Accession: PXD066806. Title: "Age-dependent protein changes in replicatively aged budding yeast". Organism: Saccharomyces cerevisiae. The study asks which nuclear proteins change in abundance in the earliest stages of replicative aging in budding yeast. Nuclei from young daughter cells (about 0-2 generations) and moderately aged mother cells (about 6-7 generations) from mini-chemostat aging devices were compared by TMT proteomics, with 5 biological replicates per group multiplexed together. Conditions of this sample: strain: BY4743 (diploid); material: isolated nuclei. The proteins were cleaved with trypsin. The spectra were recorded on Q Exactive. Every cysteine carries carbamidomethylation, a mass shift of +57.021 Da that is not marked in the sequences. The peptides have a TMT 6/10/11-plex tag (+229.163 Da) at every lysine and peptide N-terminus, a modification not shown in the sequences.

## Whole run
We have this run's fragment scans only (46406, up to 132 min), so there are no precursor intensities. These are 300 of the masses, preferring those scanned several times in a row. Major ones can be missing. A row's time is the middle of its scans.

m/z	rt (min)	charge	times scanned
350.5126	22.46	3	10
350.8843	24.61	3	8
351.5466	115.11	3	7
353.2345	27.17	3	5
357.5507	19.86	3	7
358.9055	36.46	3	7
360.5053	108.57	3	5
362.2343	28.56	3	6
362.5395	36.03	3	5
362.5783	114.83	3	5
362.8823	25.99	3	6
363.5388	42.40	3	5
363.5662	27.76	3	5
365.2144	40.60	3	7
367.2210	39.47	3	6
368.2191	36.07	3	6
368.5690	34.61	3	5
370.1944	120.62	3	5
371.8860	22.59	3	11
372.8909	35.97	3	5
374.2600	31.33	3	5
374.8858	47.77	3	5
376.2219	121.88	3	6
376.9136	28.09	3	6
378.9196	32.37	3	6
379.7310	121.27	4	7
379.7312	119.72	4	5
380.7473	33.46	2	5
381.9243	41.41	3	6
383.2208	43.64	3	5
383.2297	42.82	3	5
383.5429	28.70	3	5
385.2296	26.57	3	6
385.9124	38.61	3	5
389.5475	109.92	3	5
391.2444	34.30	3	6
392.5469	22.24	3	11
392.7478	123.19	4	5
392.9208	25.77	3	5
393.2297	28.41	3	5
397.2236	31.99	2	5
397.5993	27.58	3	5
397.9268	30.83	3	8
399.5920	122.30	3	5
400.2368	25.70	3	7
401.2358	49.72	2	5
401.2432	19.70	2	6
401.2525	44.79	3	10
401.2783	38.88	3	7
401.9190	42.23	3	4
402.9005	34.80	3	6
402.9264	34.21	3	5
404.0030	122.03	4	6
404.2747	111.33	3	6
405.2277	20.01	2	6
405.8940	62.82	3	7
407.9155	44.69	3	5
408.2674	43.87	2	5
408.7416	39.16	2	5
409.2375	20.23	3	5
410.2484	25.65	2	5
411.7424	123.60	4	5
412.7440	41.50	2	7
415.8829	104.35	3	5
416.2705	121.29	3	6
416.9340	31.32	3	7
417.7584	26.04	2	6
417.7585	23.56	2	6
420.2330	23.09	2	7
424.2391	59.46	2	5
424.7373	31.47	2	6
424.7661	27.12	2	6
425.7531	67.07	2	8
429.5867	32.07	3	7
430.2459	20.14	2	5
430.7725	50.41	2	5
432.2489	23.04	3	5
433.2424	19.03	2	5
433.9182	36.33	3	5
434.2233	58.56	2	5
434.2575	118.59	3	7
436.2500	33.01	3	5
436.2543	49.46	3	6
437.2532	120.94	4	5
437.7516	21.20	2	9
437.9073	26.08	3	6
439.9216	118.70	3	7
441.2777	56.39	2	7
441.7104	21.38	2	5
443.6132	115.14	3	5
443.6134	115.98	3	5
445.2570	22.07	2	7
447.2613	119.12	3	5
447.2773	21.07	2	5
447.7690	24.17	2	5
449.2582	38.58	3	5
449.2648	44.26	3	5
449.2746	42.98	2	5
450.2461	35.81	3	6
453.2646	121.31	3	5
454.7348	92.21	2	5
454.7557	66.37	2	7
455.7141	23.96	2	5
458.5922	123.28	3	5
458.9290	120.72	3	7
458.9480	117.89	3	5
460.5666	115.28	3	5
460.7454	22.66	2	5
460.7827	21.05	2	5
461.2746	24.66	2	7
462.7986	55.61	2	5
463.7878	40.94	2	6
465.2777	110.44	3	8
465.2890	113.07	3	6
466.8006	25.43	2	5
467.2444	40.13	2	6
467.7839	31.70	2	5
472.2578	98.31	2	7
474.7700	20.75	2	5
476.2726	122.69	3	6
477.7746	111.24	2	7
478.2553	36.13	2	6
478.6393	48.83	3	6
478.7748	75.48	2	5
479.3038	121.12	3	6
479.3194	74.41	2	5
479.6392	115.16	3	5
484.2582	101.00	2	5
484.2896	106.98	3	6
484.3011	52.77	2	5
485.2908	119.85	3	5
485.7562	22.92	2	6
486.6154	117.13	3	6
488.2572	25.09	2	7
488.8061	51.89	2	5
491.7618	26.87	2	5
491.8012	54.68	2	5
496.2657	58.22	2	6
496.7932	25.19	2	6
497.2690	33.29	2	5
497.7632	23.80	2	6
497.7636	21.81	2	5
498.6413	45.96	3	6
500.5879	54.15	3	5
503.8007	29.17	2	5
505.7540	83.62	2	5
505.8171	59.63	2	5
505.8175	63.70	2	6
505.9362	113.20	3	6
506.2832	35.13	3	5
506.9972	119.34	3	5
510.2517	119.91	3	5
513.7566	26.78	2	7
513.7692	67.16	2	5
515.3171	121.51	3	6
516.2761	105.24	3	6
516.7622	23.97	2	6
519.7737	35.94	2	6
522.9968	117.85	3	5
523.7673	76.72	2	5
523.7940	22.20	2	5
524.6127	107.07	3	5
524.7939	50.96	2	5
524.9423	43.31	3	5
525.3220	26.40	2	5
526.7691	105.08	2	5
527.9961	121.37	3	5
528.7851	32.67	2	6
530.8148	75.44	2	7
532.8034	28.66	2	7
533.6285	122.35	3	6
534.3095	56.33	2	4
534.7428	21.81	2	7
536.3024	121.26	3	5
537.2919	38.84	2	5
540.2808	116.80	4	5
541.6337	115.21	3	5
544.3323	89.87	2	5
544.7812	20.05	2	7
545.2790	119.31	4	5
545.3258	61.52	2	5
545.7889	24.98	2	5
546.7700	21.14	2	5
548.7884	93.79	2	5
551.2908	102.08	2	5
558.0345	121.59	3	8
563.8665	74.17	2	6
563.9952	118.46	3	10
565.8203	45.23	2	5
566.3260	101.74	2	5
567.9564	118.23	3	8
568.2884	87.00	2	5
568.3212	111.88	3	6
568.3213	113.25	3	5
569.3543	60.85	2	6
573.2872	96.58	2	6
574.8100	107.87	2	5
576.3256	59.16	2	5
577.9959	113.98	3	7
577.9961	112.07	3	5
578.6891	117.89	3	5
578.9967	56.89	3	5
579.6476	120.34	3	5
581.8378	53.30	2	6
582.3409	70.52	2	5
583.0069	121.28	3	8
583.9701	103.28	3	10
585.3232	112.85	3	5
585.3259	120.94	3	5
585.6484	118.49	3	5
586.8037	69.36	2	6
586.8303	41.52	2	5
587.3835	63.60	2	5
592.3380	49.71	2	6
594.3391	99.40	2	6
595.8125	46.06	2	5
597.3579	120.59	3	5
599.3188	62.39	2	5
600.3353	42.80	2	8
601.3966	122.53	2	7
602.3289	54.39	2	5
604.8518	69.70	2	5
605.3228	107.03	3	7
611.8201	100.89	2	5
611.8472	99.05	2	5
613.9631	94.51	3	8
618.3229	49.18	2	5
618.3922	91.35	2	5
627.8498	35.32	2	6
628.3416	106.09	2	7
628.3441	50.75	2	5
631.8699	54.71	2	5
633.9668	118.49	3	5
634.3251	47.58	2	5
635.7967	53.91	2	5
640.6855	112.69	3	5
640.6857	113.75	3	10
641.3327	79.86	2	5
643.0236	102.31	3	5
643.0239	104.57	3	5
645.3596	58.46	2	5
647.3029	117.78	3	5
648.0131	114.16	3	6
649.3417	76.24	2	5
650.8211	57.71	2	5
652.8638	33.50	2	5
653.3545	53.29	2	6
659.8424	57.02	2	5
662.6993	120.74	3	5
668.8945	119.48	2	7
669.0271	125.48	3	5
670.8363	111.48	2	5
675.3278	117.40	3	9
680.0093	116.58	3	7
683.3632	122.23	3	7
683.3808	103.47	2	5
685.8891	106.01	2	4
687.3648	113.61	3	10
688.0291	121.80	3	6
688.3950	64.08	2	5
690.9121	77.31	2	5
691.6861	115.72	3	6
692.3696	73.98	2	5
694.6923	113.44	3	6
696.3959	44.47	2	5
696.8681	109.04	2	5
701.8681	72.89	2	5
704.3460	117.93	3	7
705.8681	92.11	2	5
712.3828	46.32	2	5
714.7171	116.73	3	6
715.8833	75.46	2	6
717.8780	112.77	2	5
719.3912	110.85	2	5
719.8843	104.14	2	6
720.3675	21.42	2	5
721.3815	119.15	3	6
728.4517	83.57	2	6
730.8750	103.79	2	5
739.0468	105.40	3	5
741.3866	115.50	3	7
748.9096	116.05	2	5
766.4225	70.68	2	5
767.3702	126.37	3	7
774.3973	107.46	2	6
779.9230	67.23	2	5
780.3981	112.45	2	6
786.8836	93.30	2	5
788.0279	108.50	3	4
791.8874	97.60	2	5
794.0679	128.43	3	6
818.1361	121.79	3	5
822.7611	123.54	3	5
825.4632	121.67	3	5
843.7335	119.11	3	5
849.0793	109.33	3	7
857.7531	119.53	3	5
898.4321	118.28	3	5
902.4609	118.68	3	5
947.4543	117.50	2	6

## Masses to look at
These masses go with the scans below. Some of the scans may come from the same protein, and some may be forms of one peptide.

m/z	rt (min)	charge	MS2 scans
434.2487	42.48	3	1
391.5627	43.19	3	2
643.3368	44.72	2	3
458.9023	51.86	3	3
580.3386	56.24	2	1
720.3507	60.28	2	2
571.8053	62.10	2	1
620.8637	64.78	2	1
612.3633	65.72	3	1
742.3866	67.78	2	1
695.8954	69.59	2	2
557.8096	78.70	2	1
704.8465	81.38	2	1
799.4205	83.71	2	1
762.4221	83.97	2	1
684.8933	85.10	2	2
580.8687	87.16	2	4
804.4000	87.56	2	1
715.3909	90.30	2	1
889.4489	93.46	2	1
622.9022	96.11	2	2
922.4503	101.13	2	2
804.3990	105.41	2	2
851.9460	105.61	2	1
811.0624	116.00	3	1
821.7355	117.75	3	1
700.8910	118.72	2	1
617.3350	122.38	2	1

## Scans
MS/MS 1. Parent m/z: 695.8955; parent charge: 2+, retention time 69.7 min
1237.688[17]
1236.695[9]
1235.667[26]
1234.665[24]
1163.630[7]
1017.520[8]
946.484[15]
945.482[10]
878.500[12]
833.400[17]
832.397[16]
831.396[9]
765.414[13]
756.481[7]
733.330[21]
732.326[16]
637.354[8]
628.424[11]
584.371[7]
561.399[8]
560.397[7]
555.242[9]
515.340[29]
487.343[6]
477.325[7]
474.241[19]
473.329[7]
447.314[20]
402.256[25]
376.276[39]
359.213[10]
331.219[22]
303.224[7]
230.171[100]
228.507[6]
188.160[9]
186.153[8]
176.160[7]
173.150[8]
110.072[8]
Marked peaks: y1 (376.276), y2 (447.314), y3 (560.397), b1 (359.213), b2 (474.241), b4 (732.326), b5 (831.396), a1 (331.219), intact tag (230.171)
Likeliest peptide: EDEEVLAK
Match probability: 99%
Protein: ATP-dependent RNA helicase SUB2 (SUB2, Q07478)

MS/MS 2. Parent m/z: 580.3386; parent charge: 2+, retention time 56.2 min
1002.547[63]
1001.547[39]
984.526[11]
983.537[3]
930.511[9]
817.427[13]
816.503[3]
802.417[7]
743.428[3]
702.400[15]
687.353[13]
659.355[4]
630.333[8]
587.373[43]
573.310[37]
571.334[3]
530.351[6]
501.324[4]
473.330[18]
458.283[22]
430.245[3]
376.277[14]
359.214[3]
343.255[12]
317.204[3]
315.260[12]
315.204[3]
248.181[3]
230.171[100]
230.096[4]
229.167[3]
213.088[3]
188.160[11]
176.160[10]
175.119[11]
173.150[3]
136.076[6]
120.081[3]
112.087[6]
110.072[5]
Marked peaks: y1 (376.277), y2 (473.330), y3 (530.351), y4 (587.373), y5 (702.400), y6 (817.427), b1 (343.255), b2 (458.283), b3 (573.310), b4 (630.333), b5 (687.353), a1 (315.260), a5 (659.355), precursor-18^2 (571.334), intact tag (230.171)
Likeliest peptide: LDDGGPK
Match probability: 99%
Protein: Glycogen debranching enzyme (GDB1, Q06625)

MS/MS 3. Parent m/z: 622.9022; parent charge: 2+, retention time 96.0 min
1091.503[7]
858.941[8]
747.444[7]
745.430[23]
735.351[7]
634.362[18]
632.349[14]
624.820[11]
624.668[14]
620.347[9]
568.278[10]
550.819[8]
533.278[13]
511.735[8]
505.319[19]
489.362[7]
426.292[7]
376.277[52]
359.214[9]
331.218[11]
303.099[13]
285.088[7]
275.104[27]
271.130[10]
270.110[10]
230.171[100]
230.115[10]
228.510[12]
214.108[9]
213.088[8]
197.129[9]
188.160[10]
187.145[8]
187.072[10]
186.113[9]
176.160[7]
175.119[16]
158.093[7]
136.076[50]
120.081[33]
Marked peaks: none made
Likeliest peptide: no confident match

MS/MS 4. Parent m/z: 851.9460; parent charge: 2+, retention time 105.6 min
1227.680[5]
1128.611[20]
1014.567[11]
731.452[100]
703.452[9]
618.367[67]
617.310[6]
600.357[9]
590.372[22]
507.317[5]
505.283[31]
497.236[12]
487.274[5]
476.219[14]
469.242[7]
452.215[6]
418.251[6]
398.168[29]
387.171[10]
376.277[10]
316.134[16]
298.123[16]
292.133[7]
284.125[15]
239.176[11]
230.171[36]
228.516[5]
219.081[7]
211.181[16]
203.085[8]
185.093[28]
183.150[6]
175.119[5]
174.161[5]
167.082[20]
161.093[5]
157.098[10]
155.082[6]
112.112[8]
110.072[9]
Marked peaks: y2 (161.093), y3 (292.133), y5 (476.219), b2 (418.251), b3 (505.283), b4 (618.367), b5 (731.452), b8 (1014.567), b9 (1128.611), b10 (1227.680), b3-18 (487.274), b4-18 (600.357), a4 (590.372), a5 (703.452), int(PG) (155.082), int(PS-28) (157.098), int(PS-18) (167.082), int(PS) (185.093), int(MA) (203.085), int(SM) (219.081), int(PGE) (284.125), int(PSM-18) (298.123), int(PSM) (316.134), int(PSMA) (387.171), int(PGEN) (398.168), int(PGENV) (497.236), intact tag (230.171)
Likeliest peptide: STSILPGENVPSMAA
Match probability: 99%
Protein: Glycogen debranching enzyme (GDB1, Q06625)

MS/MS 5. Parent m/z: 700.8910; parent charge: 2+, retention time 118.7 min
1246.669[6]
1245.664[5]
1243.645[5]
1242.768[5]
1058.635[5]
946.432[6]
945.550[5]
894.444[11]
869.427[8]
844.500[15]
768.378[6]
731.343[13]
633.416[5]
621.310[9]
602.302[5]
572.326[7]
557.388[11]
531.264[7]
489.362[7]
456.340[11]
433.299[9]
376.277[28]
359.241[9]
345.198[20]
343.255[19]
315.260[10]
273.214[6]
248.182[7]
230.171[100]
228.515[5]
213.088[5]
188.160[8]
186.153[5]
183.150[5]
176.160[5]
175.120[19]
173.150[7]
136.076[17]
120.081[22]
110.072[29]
Marked peaks: y1 (376.277), y2 (433.299), y4 (633.416), b1 (345.198), b3 (621.310), b4 (768.378), b5 (869.427), imm F (120.081), intact tag (230.171)
Likeliest peptide: DFEFTVGK
Match probability: 99%
Protein: Fatty acid elongase 1 (ELO1, P39540)

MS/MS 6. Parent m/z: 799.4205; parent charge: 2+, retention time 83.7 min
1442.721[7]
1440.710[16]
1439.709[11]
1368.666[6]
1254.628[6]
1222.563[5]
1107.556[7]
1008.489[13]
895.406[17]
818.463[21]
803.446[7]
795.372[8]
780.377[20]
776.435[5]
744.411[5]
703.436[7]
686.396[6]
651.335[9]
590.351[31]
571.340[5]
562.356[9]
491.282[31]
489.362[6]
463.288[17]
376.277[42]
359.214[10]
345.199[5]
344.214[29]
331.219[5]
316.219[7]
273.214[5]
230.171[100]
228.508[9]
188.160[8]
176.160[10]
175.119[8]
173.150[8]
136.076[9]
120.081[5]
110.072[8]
Marked peaks: y1 (376.277), y3 (651.335), y4 (780.377), y5 (895.406), y6 (1008.489), y8 (1254.628), b1 (344.214), b2 (491.282), b3 (590.351), b4 (703.436), b5 (818.463), b8 (1222.563), a1 (316.219), a2 (463.288), a3 (562.356), imm F (120.081), intact tag (230.171)
Likeliest peptide: NFVIDECDK
Match probability: 99%
Protein: ATP-dependent RNA helicase SUB2 (SUB2, Q07478)

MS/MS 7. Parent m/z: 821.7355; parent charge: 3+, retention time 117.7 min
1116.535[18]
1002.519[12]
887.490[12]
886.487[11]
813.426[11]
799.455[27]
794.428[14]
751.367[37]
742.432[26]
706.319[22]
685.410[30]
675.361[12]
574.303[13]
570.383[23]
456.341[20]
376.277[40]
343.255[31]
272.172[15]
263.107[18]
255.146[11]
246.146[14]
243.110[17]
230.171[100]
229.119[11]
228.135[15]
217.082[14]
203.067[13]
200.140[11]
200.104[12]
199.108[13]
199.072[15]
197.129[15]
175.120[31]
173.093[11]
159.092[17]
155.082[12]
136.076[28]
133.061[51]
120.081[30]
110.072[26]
Marked peaks: y1 (133.061), y2 (246.146), b1 (343.255), b2 (456.341), b3 (570.383), b4 (685.410), b5 (742.432), b6 (799.455), b7 (886.487), b9 (1116.535), y2-18 (228.135), y2-17 (229.119), intact tag (230.171), b7 M+1 (887.490)
Likeliest peptide: LINDGGSDDSESSLATAQNILN
Match probability: 90%
Protein: Glycogen debranching enzyme (GDB1, Q06625)

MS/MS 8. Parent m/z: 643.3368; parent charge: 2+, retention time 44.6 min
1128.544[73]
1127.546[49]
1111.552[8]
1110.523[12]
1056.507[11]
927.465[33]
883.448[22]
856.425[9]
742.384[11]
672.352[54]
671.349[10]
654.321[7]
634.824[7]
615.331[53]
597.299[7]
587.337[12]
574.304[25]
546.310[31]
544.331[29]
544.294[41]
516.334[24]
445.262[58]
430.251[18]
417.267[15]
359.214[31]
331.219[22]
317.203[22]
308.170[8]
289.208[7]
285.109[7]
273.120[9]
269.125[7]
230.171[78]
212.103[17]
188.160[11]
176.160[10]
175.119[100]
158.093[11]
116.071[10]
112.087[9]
Marked peaks: y1 (175.119), y6 (671.349), y7 (742.384), y8 (856.425), y9 (927.465), b1 (359.214), b2 (430.251), b3 (544.294), b4 (615.331), b5 (672.352), b7 (883.448), b9 (1111.552), y1-17 (158.093), y2-17 (273.120), y5-17 (597.299), y6-17 (654.321), a1 (331.219), a4 (587.337), precursor-17^2 (634.824), int(PN) (212.103), int(GPN) (269.125), imm R-17 (112.087), intact tag (230.171)
Likeliest peptide: EANAGPNLDR
Match probability: 99%
Protein: Glycogen debranching enzyme (GDB1, Q06625)

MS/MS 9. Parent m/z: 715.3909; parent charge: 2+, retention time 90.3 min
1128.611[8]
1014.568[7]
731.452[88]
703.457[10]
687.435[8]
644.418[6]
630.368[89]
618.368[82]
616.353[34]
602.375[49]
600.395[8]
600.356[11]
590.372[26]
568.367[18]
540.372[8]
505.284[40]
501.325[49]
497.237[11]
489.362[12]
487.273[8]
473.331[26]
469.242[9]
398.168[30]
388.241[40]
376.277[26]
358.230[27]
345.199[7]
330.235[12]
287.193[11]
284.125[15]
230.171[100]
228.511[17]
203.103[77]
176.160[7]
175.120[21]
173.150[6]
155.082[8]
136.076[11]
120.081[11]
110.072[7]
Relative to scan 4, this peptide measures about 273.11 Da lighter. Recurring here: scan 4's b3, b4, b5, b8 and b9. Shifted by that mass: that scan's y5 to 203.103 (y2 here).
Marked peaks: y2 (203.103), b3 (505.284), b4 (618.368), b5 (731.452), b8 (1014.568), b9 (1128.611), b3-18 (487.273), b4-18 (600.356), a4 (590.372), a5 (703.457), int(PGE) (284.125), int(PGEN) (398.168), int(PGENV) (497.237), intact tag (230.171)
Likeliest peptide: STSILPGENVPS
Match probability: 99%
Protein: Glycogen debranching enzyme (GDB1, Q06625)

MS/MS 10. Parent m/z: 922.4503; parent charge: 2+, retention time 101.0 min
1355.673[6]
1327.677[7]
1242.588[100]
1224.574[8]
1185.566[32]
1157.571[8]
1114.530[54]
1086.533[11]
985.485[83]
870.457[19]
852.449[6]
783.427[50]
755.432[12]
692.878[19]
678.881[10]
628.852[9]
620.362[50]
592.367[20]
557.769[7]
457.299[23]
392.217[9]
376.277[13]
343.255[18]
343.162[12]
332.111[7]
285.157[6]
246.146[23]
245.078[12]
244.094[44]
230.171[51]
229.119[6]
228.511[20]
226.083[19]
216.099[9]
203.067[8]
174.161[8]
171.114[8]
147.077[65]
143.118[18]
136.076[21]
Marked peaks: y1 (147.077), y2 (246.146), b1 (343.255), b2 (457.299), b3 (620.362), b4 (783.427), b5 (870.457), b6 (985.485), b7 (1114.530), b8 (1185.566), b9 (1242.588), b10 (1355.673), y2-17 (229.119), b5-18 (852.449), b9-18 (1224.574), a3 (592.367), a4 (755.432), a7 (1086.533), a8 (1157.571), a10 (1327.677), int(GI-28) (143.118), int(GI) (171.114), int(SD) (203.067), int(NE-28) (216.099), int(NE-18) (226.083), int(NE) (244.094), int(DE) (245.078), int(GIN) (285.157), int(SDE) (332.111), int(NEV) (343.162), imm Y (136.076), intact tag (230.171)
Likeliest peptide: LNYYSDEAGINEVQ
Match probability: 99%
Protein: Glycogen debranching enzyme (GDB1, Q06625)

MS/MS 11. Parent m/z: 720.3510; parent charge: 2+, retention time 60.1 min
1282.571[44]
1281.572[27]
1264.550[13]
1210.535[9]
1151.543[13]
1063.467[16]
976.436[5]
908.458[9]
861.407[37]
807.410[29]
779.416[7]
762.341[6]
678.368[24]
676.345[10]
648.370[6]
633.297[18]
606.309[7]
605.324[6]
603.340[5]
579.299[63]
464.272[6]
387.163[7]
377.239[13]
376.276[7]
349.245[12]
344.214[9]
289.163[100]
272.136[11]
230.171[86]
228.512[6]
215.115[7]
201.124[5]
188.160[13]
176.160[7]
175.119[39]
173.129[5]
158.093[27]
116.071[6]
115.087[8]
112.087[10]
Marked peaks: y1 (175.119), y3 (289.163), y6 (633.297), y7 (762.341), y8 (861.407), y9 (976.436), y10 (1063.467), b1 (377.239), b2 (464.272), b3 (579.299), b4 (678.368), b5 (807.410), b6 (908.458), b8 (1151.543), y1-17 (158.093), y2-17 (215.115), y3-17 (272.136), y4-17 (387.163), a1 (349.245), a5 (779.416), imm R-17 (112.087), intact tag (230.171)
Likeliest peptide: FSDVETQDGGR
Match probability: 99%
Protein: Glycogen debranching enzyme (GDB1, Q06625)

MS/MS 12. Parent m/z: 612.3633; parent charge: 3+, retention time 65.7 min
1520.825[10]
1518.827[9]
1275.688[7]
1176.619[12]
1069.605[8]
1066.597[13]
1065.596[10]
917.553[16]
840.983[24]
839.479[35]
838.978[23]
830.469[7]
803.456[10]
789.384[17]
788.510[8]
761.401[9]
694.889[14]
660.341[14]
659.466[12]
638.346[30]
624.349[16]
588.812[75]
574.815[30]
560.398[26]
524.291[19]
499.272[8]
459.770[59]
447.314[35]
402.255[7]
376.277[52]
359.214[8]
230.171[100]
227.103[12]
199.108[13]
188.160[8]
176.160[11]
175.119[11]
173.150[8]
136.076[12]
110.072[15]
Compared with scan 1, the neutral mass is about 444.29 Da heavier. Shared peaks include that scan's y1, y2 and y3. Moved by the same mass: that scan's b4 to 1176.619 (b6 here), b5 to 1275.688 (b7 here).
Marked peaks: y1 (376.277), y2 (447.314), y3 (560.398), y4 (659.466), y5 (788.510), y6 (917.553), b3^2 (402.255), b4^2 (459.770), b5^2 (524.291), b6 (1176.619), b6^2 (588.812), b7 (1275.688), b7^2 (638.346), b8^2 (694.889), intact tag (230.171)
Likeliest peptide: SKEDEEVLAK
Match probability: 99%
Protein: ATP-dependent RNA helicase SUB2 (SUB2, Q07478)

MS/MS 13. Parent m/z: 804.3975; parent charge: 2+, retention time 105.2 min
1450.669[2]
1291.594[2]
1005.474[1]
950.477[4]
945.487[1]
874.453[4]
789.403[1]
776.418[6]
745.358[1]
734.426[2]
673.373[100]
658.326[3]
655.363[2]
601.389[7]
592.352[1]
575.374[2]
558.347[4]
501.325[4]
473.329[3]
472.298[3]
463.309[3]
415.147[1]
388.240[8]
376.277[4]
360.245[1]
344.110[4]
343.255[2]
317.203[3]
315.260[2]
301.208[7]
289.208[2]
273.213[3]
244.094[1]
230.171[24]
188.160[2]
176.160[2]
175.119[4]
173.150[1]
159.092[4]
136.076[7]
Marked peaks: y1 (175.119), y7 (950.477), y10 (1291.594), b1 (317.203), b4 (658.326), b5 (745.358), b7 (1005.474), a1 (289.208), imm Y (136.076), imm W (159.092), intact tag (230.171)
Likeliest peptide: SPEDSPYLWER
Match probability: 90%
Protein: Glycogen debranching enzyme (GDB1, Q06625)

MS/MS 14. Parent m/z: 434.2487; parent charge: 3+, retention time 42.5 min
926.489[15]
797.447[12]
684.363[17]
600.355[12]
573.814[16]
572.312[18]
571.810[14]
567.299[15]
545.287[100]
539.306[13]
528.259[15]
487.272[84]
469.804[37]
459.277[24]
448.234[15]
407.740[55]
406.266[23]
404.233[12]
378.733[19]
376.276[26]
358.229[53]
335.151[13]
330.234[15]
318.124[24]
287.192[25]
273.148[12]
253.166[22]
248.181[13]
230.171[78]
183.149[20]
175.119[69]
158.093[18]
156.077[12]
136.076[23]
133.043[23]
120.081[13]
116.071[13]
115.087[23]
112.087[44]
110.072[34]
Marked peaks: y1 (175.119), y2 (335.151), y3 (448.234), y4 (545.287), y4^2 (273.148), y6^2 (407.740), b1 (358.229), b2 (487.272), b3 (600.355), b4^2 (378.733), y1-17 (158.093), y2-17 (318.124), y4-17 (528.259), y5-17 (684.363), y6-17 (797.447), y7-17 (926.489), a1 (330.234), a2 (459.277), imm R-17 (112.087), imm C(cam) (133.043), intact tag (230.171)
Likeliest peptide: QEIRPICR
Match probability: 99%
Protein: ATP-dependent RNA helicase SUB2 (SUB2, Q07478)

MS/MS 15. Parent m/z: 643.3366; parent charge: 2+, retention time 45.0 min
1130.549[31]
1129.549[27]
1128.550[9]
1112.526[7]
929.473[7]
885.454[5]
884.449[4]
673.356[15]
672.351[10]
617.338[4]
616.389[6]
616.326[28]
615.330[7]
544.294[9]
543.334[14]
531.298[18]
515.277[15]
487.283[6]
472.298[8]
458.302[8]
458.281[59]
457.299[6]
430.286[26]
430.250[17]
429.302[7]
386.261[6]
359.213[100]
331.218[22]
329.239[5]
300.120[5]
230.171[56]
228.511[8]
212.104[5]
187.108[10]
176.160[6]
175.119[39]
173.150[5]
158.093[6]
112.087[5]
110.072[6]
Same precursor as scan 8 and at about the same time. Recurring here: that scan's b1, b2, b3, b4, b5 and y1.
Marked peaks: y1 (175.119), b1 (359.213), b2 (430.250), b3 (544.294), b4 (615.330), b5 (672.351), y1-17 (158.093), a1 (331.218), imm R-17 (112.087), intact tag (230.171)
Likeliest peptide: EANAGPNLDR
Match probability: 99%
Protein: Glycogen debranching enzyme (GDB1, Q06625)

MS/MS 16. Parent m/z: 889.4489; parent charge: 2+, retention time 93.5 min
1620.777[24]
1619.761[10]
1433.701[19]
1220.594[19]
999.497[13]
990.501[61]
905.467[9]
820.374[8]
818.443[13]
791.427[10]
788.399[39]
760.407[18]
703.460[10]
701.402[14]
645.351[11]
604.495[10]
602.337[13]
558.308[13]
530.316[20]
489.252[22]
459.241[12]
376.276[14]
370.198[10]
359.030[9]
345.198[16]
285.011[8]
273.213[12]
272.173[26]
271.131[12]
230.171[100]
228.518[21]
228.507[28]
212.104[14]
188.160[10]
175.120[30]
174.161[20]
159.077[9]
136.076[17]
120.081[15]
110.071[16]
Marked peaks: y1 (175.120), y9 (990.501), y11 (1220.594), y13 (1433.701), b1 (345.198), b2 (459.241), b3 (558.308), b5 (788.399), b7 (999.497), a3 (530.316), a5 (760.407), imm F (120.081), intact tag (230.171)
Likeliest peptide: DNVTEPNFGTLGER
Match probability: 90%
Protein: Glycogen debranching enzyme (GDB1, Q06625)

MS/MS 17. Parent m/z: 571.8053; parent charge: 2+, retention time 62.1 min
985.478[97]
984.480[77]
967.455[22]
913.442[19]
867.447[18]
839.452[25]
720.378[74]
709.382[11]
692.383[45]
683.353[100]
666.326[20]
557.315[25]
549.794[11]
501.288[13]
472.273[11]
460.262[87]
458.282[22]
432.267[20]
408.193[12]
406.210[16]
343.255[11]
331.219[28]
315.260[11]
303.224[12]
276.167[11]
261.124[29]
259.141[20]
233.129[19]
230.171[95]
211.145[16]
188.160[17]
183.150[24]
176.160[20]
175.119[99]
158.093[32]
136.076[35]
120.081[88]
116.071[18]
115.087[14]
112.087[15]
Marked peaks: y1 (175.119), y2 (276.167), y5 (683.353), b1 (331.219), b2 (460.262), b3 (557.315), b4 (720.378), b5 (867.447), y1-17 (158.093), y2-17 (259.141), y3-17 (406.210), y5-17 (666.326), a1 (303.224), a2 (432.267), a4 (692.383), a5 (839.452), int(PY-28) (233.129), int(PY) (261.124), int(PYF) (408.193), imm R-17 (112.087), imm F (120.081), imm Y (136.076), intact tag (230.171)
Likeliest peptide: TEPYFTR
Match probability: 99%
Protein: Glycogen debranching enzyme (GDB1, Q06625)

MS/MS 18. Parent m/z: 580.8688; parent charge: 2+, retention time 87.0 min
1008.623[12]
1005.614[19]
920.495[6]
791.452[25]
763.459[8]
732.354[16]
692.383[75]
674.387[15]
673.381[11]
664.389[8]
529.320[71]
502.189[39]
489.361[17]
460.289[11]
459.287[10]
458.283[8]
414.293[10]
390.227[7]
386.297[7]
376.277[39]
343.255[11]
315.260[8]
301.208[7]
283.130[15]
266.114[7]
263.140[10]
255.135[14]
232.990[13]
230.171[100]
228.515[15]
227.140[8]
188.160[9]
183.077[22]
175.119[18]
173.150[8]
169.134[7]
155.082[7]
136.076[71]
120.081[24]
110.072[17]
Marked peaks: none made
Likeliest peptide: unassigned

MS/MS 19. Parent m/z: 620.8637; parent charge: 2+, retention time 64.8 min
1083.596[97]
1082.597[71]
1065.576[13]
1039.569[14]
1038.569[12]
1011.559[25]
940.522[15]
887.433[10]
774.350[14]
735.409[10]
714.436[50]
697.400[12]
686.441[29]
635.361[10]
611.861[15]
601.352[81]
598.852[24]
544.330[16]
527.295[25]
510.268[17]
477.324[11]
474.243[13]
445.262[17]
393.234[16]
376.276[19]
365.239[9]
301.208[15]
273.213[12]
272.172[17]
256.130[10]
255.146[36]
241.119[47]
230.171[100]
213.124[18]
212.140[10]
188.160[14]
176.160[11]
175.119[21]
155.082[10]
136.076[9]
Marked peaks: y1 (175.119), y2 (272.172), y5 (527.295), y7 (697.400), y10 (940.522), b1 (301.208), b3 (445.262), b4 (544.330), b5 (601.352), b6 (714.436), y2-17 (255.146), y5-17 (510.268), a1 (273.213), a6 (686.441), precursor-18^2 (611.861), int(PGT) (256.130), intact tag (230.171)
Likeliest peptide: AGSVGIPGTPR
Match probability: 99%
Protein: Glycogen debranching enzyme (GDB1, Q06625)

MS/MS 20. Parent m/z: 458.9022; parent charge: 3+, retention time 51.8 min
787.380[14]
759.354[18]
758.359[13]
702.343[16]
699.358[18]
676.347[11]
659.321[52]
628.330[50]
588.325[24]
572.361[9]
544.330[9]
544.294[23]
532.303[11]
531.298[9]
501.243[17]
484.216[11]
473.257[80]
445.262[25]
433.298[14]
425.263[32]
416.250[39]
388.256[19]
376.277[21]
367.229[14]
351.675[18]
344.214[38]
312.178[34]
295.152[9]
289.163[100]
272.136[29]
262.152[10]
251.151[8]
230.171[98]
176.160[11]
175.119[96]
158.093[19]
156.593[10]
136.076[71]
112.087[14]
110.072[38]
Marked peaks: y1 (175.119), y2 (312.178), y2^2 (156.593), y3 (425.263), y4 (588.325), b1 (344.214), b2 (473.257), b3 (544.294), b4 (659.321), b5 (787.380), y1-17 (158.093), y2-17 (295.152), y5-17 (699.358), a2 (445.262), int(LH) (251.151), imm H (110.072), imm R-17 (112.087), imm Y (136.076), intact tag (230.171)
Likeliest peptide: NEADQYLHR
Match probability: 99%
Protein: ATP-dependent RNA helicase SUB2 (SUB2, Q07478)

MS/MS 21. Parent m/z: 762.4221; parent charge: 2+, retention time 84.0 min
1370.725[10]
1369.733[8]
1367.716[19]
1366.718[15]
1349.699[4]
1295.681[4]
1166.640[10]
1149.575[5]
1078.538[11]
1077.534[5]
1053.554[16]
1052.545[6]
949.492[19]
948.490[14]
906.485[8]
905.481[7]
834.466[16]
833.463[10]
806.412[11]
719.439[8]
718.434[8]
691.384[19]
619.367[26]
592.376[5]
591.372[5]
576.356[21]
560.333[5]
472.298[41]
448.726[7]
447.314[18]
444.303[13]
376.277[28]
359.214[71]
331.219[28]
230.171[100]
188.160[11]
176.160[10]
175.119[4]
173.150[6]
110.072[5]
Marked peaks: y1 (376.277), y2 (447.314), y3 (576.356), y4 (691.384), y5 (806.412), y6 (905.481), y7 (1052.545), b1 (359.214), b2 (472.298), b3 (619.367), b4 (718.434), b5 (833.463), b6 (948.490), b7 (1077.534), a1 (331.219), a2 (444.303), a3 (591.372), intact tag (230.171)
Likeliest peptide: EIFVDDEAK
Match probability: 99%
Protein: ATP-dependent RNA helicase SUB2 (SUB2, Q07478)

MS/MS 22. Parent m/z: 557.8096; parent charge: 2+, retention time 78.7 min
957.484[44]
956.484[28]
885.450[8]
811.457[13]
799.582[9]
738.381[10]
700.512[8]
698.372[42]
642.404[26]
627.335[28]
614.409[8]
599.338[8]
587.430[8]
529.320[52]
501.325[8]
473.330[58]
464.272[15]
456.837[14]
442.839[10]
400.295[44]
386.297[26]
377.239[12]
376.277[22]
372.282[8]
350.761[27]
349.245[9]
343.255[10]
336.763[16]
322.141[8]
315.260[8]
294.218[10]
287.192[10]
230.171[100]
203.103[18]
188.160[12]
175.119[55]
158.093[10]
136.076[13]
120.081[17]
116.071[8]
Marked peaks: y1 (175.119), y6 (738.381), b1 (377.239), b2 (464.272), b3 (627.335), b4 (698.372), b5 (811.457), y1-17 (158.093), a1 (349.245), a3 (599.338), int(SYA) (322.141), imm F (120.081), imm Y (136.076), intact tag (230.171)
Likeliest peptide: FSYALER
Match probability: 99%
Protein: Glycogen debranching enzyme (GDB1, Q06625)

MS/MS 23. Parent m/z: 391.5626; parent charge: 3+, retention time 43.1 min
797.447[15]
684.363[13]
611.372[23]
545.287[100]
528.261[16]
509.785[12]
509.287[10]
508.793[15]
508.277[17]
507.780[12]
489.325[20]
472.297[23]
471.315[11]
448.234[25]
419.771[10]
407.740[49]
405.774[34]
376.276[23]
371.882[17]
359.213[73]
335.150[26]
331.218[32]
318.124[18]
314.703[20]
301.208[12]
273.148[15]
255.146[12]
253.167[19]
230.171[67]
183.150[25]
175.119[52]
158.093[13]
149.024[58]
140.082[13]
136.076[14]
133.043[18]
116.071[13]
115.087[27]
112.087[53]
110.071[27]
Compared with scan 14, the neutral mass is about 128.06 Da lighter. The peaks in common include that scan's y1, y2, y3, y4, y4^2 and y6^2. Moved by the same mass, divided by the ion's charge: that scan's b2 to 359.213 (b1 here), b3 to 472.297 (b2 here), b4^2 to 314.703 (b3^2 here).
Marked peaks: y1 (175.119), y2 (335.150), y3 (448.234), y4 (545.287), y4^2 (273.148), y6^2 (407.740), b1 (359.213), b2 (472.297), b3^2 (314.703), b5^2 (419.771), y1-17 (158.093), y2-17 (318.124), y4-17 (528.261), y5-17 (684.363), y6-17 (797.447), b3-17 (611.372), a1 (331.218), imm R-17 (112.087), imm C(cam) (133.043), intact tag (230.171)
Likeliest peptide: EIRPICR
Match probability: 99%
Protein: ATP-dependent RNA helicase SUB2 (SUB2, Q07478)

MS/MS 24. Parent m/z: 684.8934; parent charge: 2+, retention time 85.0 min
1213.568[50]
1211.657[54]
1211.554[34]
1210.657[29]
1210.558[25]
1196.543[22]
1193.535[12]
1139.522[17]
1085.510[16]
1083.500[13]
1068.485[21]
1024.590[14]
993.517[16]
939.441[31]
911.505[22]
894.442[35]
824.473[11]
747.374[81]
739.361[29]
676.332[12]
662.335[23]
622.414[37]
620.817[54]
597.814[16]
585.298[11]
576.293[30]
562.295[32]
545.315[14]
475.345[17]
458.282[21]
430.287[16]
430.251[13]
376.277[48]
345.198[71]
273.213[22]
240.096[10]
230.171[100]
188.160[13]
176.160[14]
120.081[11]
Marked peaks: y1 (376.277), y2 (475.345), y3 (622.414), y5 (824.473), y6 (911.505), y7 (1024.590), b1 (345.198), b2 (458.282), b3 (545.315), b5 (747.374), b6 (894.442), b7 (993.517), a2 (430.287), imm F (120.081), intact tag (230.171)
Likeliest peptide: DISSDFVK
Match probability: 99%
Protein: Glycogen debranching enzyme (GDB1, Q06625)

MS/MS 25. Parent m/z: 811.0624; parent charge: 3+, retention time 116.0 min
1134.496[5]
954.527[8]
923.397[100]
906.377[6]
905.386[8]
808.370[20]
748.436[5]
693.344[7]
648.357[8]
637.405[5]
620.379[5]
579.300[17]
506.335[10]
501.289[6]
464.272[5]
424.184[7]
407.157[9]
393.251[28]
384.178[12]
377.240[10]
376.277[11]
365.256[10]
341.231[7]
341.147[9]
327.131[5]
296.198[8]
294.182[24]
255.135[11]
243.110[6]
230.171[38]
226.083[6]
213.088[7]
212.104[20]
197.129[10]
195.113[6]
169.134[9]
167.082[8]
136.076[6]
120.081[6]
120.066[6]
Marked peaks: y1 (120.066), y9 (954.527), b1 (377.240), b2 (464.272), b3 (579.300), b4 (693.344), b5 (808.370), b6 (923.397), b8 (1134.496), b6-18 (905.386), b6-17 (906.377), int(PV-28) (169.134), int(PP) (195.113), int(PV) (197.129), int(PN) (212.104), int(DP) (213.088), int(NQ) (243.110), int(PPV) (294.182), int(PVV) (296.198), int(DPN) (327.131), int(PNE) (341.147), int(PPVV) (393.251), int(PPVVL) (506.335), int(PPVVLN) (620.379), imm F (120.081), intact tag (230.171)
Likeliest peptide: FSDNDDPNETLPPVVLNQST
Match probability: 90%
Protein: Glycogen debranching enzyme (GDB1, Q06625)

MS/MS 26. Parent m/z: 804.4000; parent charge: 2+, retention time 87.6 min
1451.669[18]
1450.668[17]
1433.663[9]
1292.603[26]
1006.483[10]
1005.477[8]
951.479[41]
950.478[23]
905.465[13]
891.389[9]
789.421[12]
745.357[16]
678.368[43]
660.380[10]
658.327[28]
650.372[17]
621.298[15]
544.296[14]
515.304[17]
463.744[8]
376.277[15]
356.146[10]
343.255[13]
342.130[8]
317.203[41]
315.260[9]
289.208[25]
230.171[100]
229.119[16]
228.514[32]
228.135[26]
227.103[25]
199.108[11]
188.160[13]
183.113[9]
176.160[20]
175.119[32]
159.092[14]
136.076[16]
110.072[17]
Same precursor as scan 13, but 18 min earlier. Recurring here: scan 13's b1, b4, b5, b7, y1 and y7.
Marked peaks: y1 (175.119), y7 (950.478), b1 (317.203), b4 (658.327), b5 (745.357), b7 (1005.477), a1 (289.208), a3 (515.304), int(PED) (342.130), imm Y (136.076), imm W (159.092), intact tag (230.171), b7 M+1 (1006.483)
Likeliest peptide: SPEDSPYLWER
Match probability: 99%
Protein: Glycogen debranching enzyme (GDB1, Q06625)

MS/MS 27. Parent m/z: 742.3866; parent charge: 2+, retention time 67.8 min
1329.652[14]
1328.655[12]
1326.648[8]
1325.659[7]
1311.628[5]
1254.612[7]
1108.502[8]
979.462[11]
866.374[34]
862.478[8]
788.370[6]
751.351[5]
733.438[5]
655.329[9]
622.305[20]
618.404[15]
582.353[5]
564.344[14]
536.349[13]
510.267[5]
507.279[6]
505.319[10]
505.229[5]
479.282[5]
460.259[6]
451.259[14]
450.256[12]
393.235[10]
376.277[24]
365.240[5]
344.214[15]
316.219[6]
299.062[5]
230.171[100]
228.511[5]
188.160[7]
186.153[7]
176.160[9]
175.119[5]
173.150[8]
Marked peaks: y1 (376.277), y2 (505.319), y3 (618.404), y4 (733.438), y5 (862.478), b1 (344.214), b2 (507.279), b3 (622.305), b4 (751.351), b5 (866.374), b6 (979.462), b7 (1108.502), a1 (316.219), a2 (479.282), intact tag (230.171)
Likeliest peptide: NYDEDIEK
Match probability: 99%
Protein: Actin-related protein 5 (ARP5, P53946)

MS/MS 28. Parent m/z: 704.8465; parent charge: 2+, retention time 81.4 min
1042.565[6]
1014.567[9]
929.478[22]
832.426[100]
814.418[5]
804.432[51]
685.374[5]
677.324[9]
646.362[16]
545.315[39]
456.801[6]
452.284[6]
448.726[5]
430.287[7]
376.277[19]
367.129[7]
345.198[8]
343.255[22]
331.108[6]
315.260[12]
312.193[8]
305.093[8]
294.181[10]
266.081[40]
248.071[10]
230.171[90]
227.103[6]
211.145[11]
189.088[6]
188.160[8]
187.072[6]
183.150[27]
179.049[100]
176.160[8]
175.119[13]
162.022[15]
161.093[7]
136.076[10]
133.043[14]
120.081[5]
Marked peaks: y1 (179.049), y2 (266.081), y3 (367.129), b1 (343.255), b2 (430.287), b3 (545.315), b4 (646.362), b6 (832.426), b7 (929.478), b8 (1042.565), y2-18 (248.071), b5-18 (685.374), b6-18 (814.418), a1 (315.260), a6 (804.432), a8 (1014.567), int(TS-28) (161.093), int(PI-28) (183.150), int(GE) (187.072), int(TS) (189.088), int(PI) (211.145), int(EP) (227.103), int(PIT-18) (294.181), int(PIT) (312.193), imm C(cam) (133.043), intact tag (230.171)
Likeliest peptide: LSDTGEPITSC
Match probability: 99%
Protein: Glycogen debranching enzyme (GDB1, Q06625)

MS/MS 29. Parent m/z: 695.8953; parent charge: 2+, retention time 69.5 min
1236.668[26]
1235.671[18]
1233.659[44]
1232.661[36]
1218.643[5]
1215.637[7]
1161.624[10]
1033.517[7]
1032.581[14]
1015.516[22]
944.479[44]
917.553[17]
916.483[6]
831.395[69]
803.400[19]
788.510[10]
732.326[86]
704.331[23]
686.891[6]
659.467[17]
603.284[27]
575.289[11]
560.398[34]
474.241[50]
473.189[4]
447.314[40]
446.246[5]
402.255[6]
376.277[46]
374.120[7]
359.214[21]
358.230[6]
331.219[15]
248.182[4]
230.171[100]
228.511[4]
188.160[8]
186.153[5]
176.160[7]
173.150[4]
Same precursor as scan 1 and at about the same time. Recurring here: that scan's b1, b2, b4, b5, y1, y2 and y3.
Marked peaks: y1 (376.277), y2 (447.314), y3 (560.398), y4 (659.467), y5 (788.510), y6 (917.553), y7 (1032.581), b1 (359.214), b2 (474.241), b3 (603.284), b4 (732.326), b5 (831.395), b6 (944.479), b7 (1015.516), a1 (331.219), a2 (446.246), a3 (575.289), a4 (704.331), a5 (803.400), a6 (916.483), precursor-18^2 (686.891), int(DEE) (374.120), int(DEEV) (473.189), intact tag (230.171)
Likeliest peptide: EDEEVLAK
Match probability: 99%
Protein: ATP-dependent RNA helicase SUB2 (SUB2, Q07478)

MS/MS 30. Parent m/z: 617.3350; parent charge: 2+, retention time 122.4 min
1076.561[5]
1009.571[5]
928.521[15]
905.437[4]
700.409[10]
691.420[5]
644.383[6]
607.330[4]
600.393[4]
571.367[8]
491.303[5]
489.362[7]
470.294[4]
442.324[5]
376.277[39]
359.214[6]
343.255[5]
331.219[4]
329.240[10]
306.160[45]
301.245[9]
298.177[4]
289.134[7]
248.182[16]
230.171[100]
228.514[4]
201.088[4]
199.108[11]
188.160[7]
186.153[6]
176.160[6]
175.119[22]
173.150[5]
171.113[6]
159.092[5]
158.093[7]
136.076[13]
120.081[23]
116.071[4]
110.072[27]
Marked peaks: y1 (175.119), y2 (306.160), y7 (905.437), b1 (329.240), b2 (442.324), b3 (571.367), b4 (700.409), b6 (928.521), y1-17 (158.093), y2-17 (289.134), a1 (301.245), intact tag (230.171)
Likeliest peptide: VLEELDMR
Match probability: 99%
Protein: ATP-dependent RNA helicase SUB2 (SUB2, Q07478)

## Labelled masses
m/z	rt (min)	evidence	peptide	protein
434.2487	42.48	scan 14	QEIRPICR	SUB2
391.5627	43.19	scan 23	EIRPICR	SUB2
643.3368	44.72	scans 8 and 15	EANAGPNLDR	GDB1
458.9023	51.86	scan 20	NEADQYLHR	SUB2
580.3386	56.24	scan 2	LDDGGPK	GDB1
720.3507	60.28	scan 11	FSDVETQDGGR	GDB1
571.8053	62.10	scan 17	TEPYFTR	GDB1
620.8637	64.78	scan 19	AGSVGIPGTPR	GDB1
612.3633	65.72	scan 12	SKEDEEVLAK	SUB2
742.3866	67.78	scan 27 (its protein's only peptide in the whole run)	NYDEDIEK	ARP5 (rests on one peptide)
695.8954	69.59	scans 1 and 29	EDEEVLAK	SUB2
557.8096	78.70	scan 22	FSYALER	GDB1
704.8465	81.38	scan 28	LSDTGEPITSC	GDB1
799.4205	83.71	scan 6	NFVIDECDK	SUB2
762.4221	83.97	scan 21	EIFVDDEAK	SUB2
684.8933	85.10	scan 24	DISSDFVK	GDB1
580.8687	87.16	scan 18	not assigned	-
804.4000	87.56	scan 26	SPEDSPYLWER	GDB1
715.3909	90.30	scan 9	STSILPGENVPS	GDB1
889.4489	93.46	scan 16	DNVTEPNFGTLGER	GDB1
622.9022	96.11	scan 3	not assigned	-
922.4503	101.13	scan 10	LNYYSDEAGINEVQ	GDB1
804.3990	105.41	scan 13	SPEDSPYLWER	GDB1
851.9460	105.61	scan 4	STSILPGENVPSMAA	GDB1
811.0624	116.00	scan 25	FSDNDDPNETLPPVVLNQST	GDB1
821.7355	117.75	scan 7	LINDGGSDDSESSLATAQNILN	GDB1
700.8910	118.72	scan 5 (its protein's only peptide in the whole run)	DFEFTVGK	ELO1 (rests on one peptide)
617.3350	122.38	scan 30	VLEELDMR	SUB2

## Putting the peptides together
- Scans 1, 6, 12, 14, 20, 21, 23, 29 and 30: 8 peptides of ATP-dependent RNA helicase SUB2 (SUB2, Q07478). These scans cover residues 211-227, 252-259, 267-275, 385-393 and 412-421 of its 446 residues.
- Scans 2, 4, 7, 8, 9, 10, 11, 13, 15, 16, 17, 19, 22, 24, 25, 26 and 28: 15 peptides of Glycogen debranching enzyme (GDB1, Q06625). These scans cover residues 9-19, 337-344, 351-364, 380-401, 431-437, 448-454, 507-517, 789-808, 813-819, 975-988, 1056-1070, 1207-1216, 1257-1267 and 1296-1306 of its 1536 residues.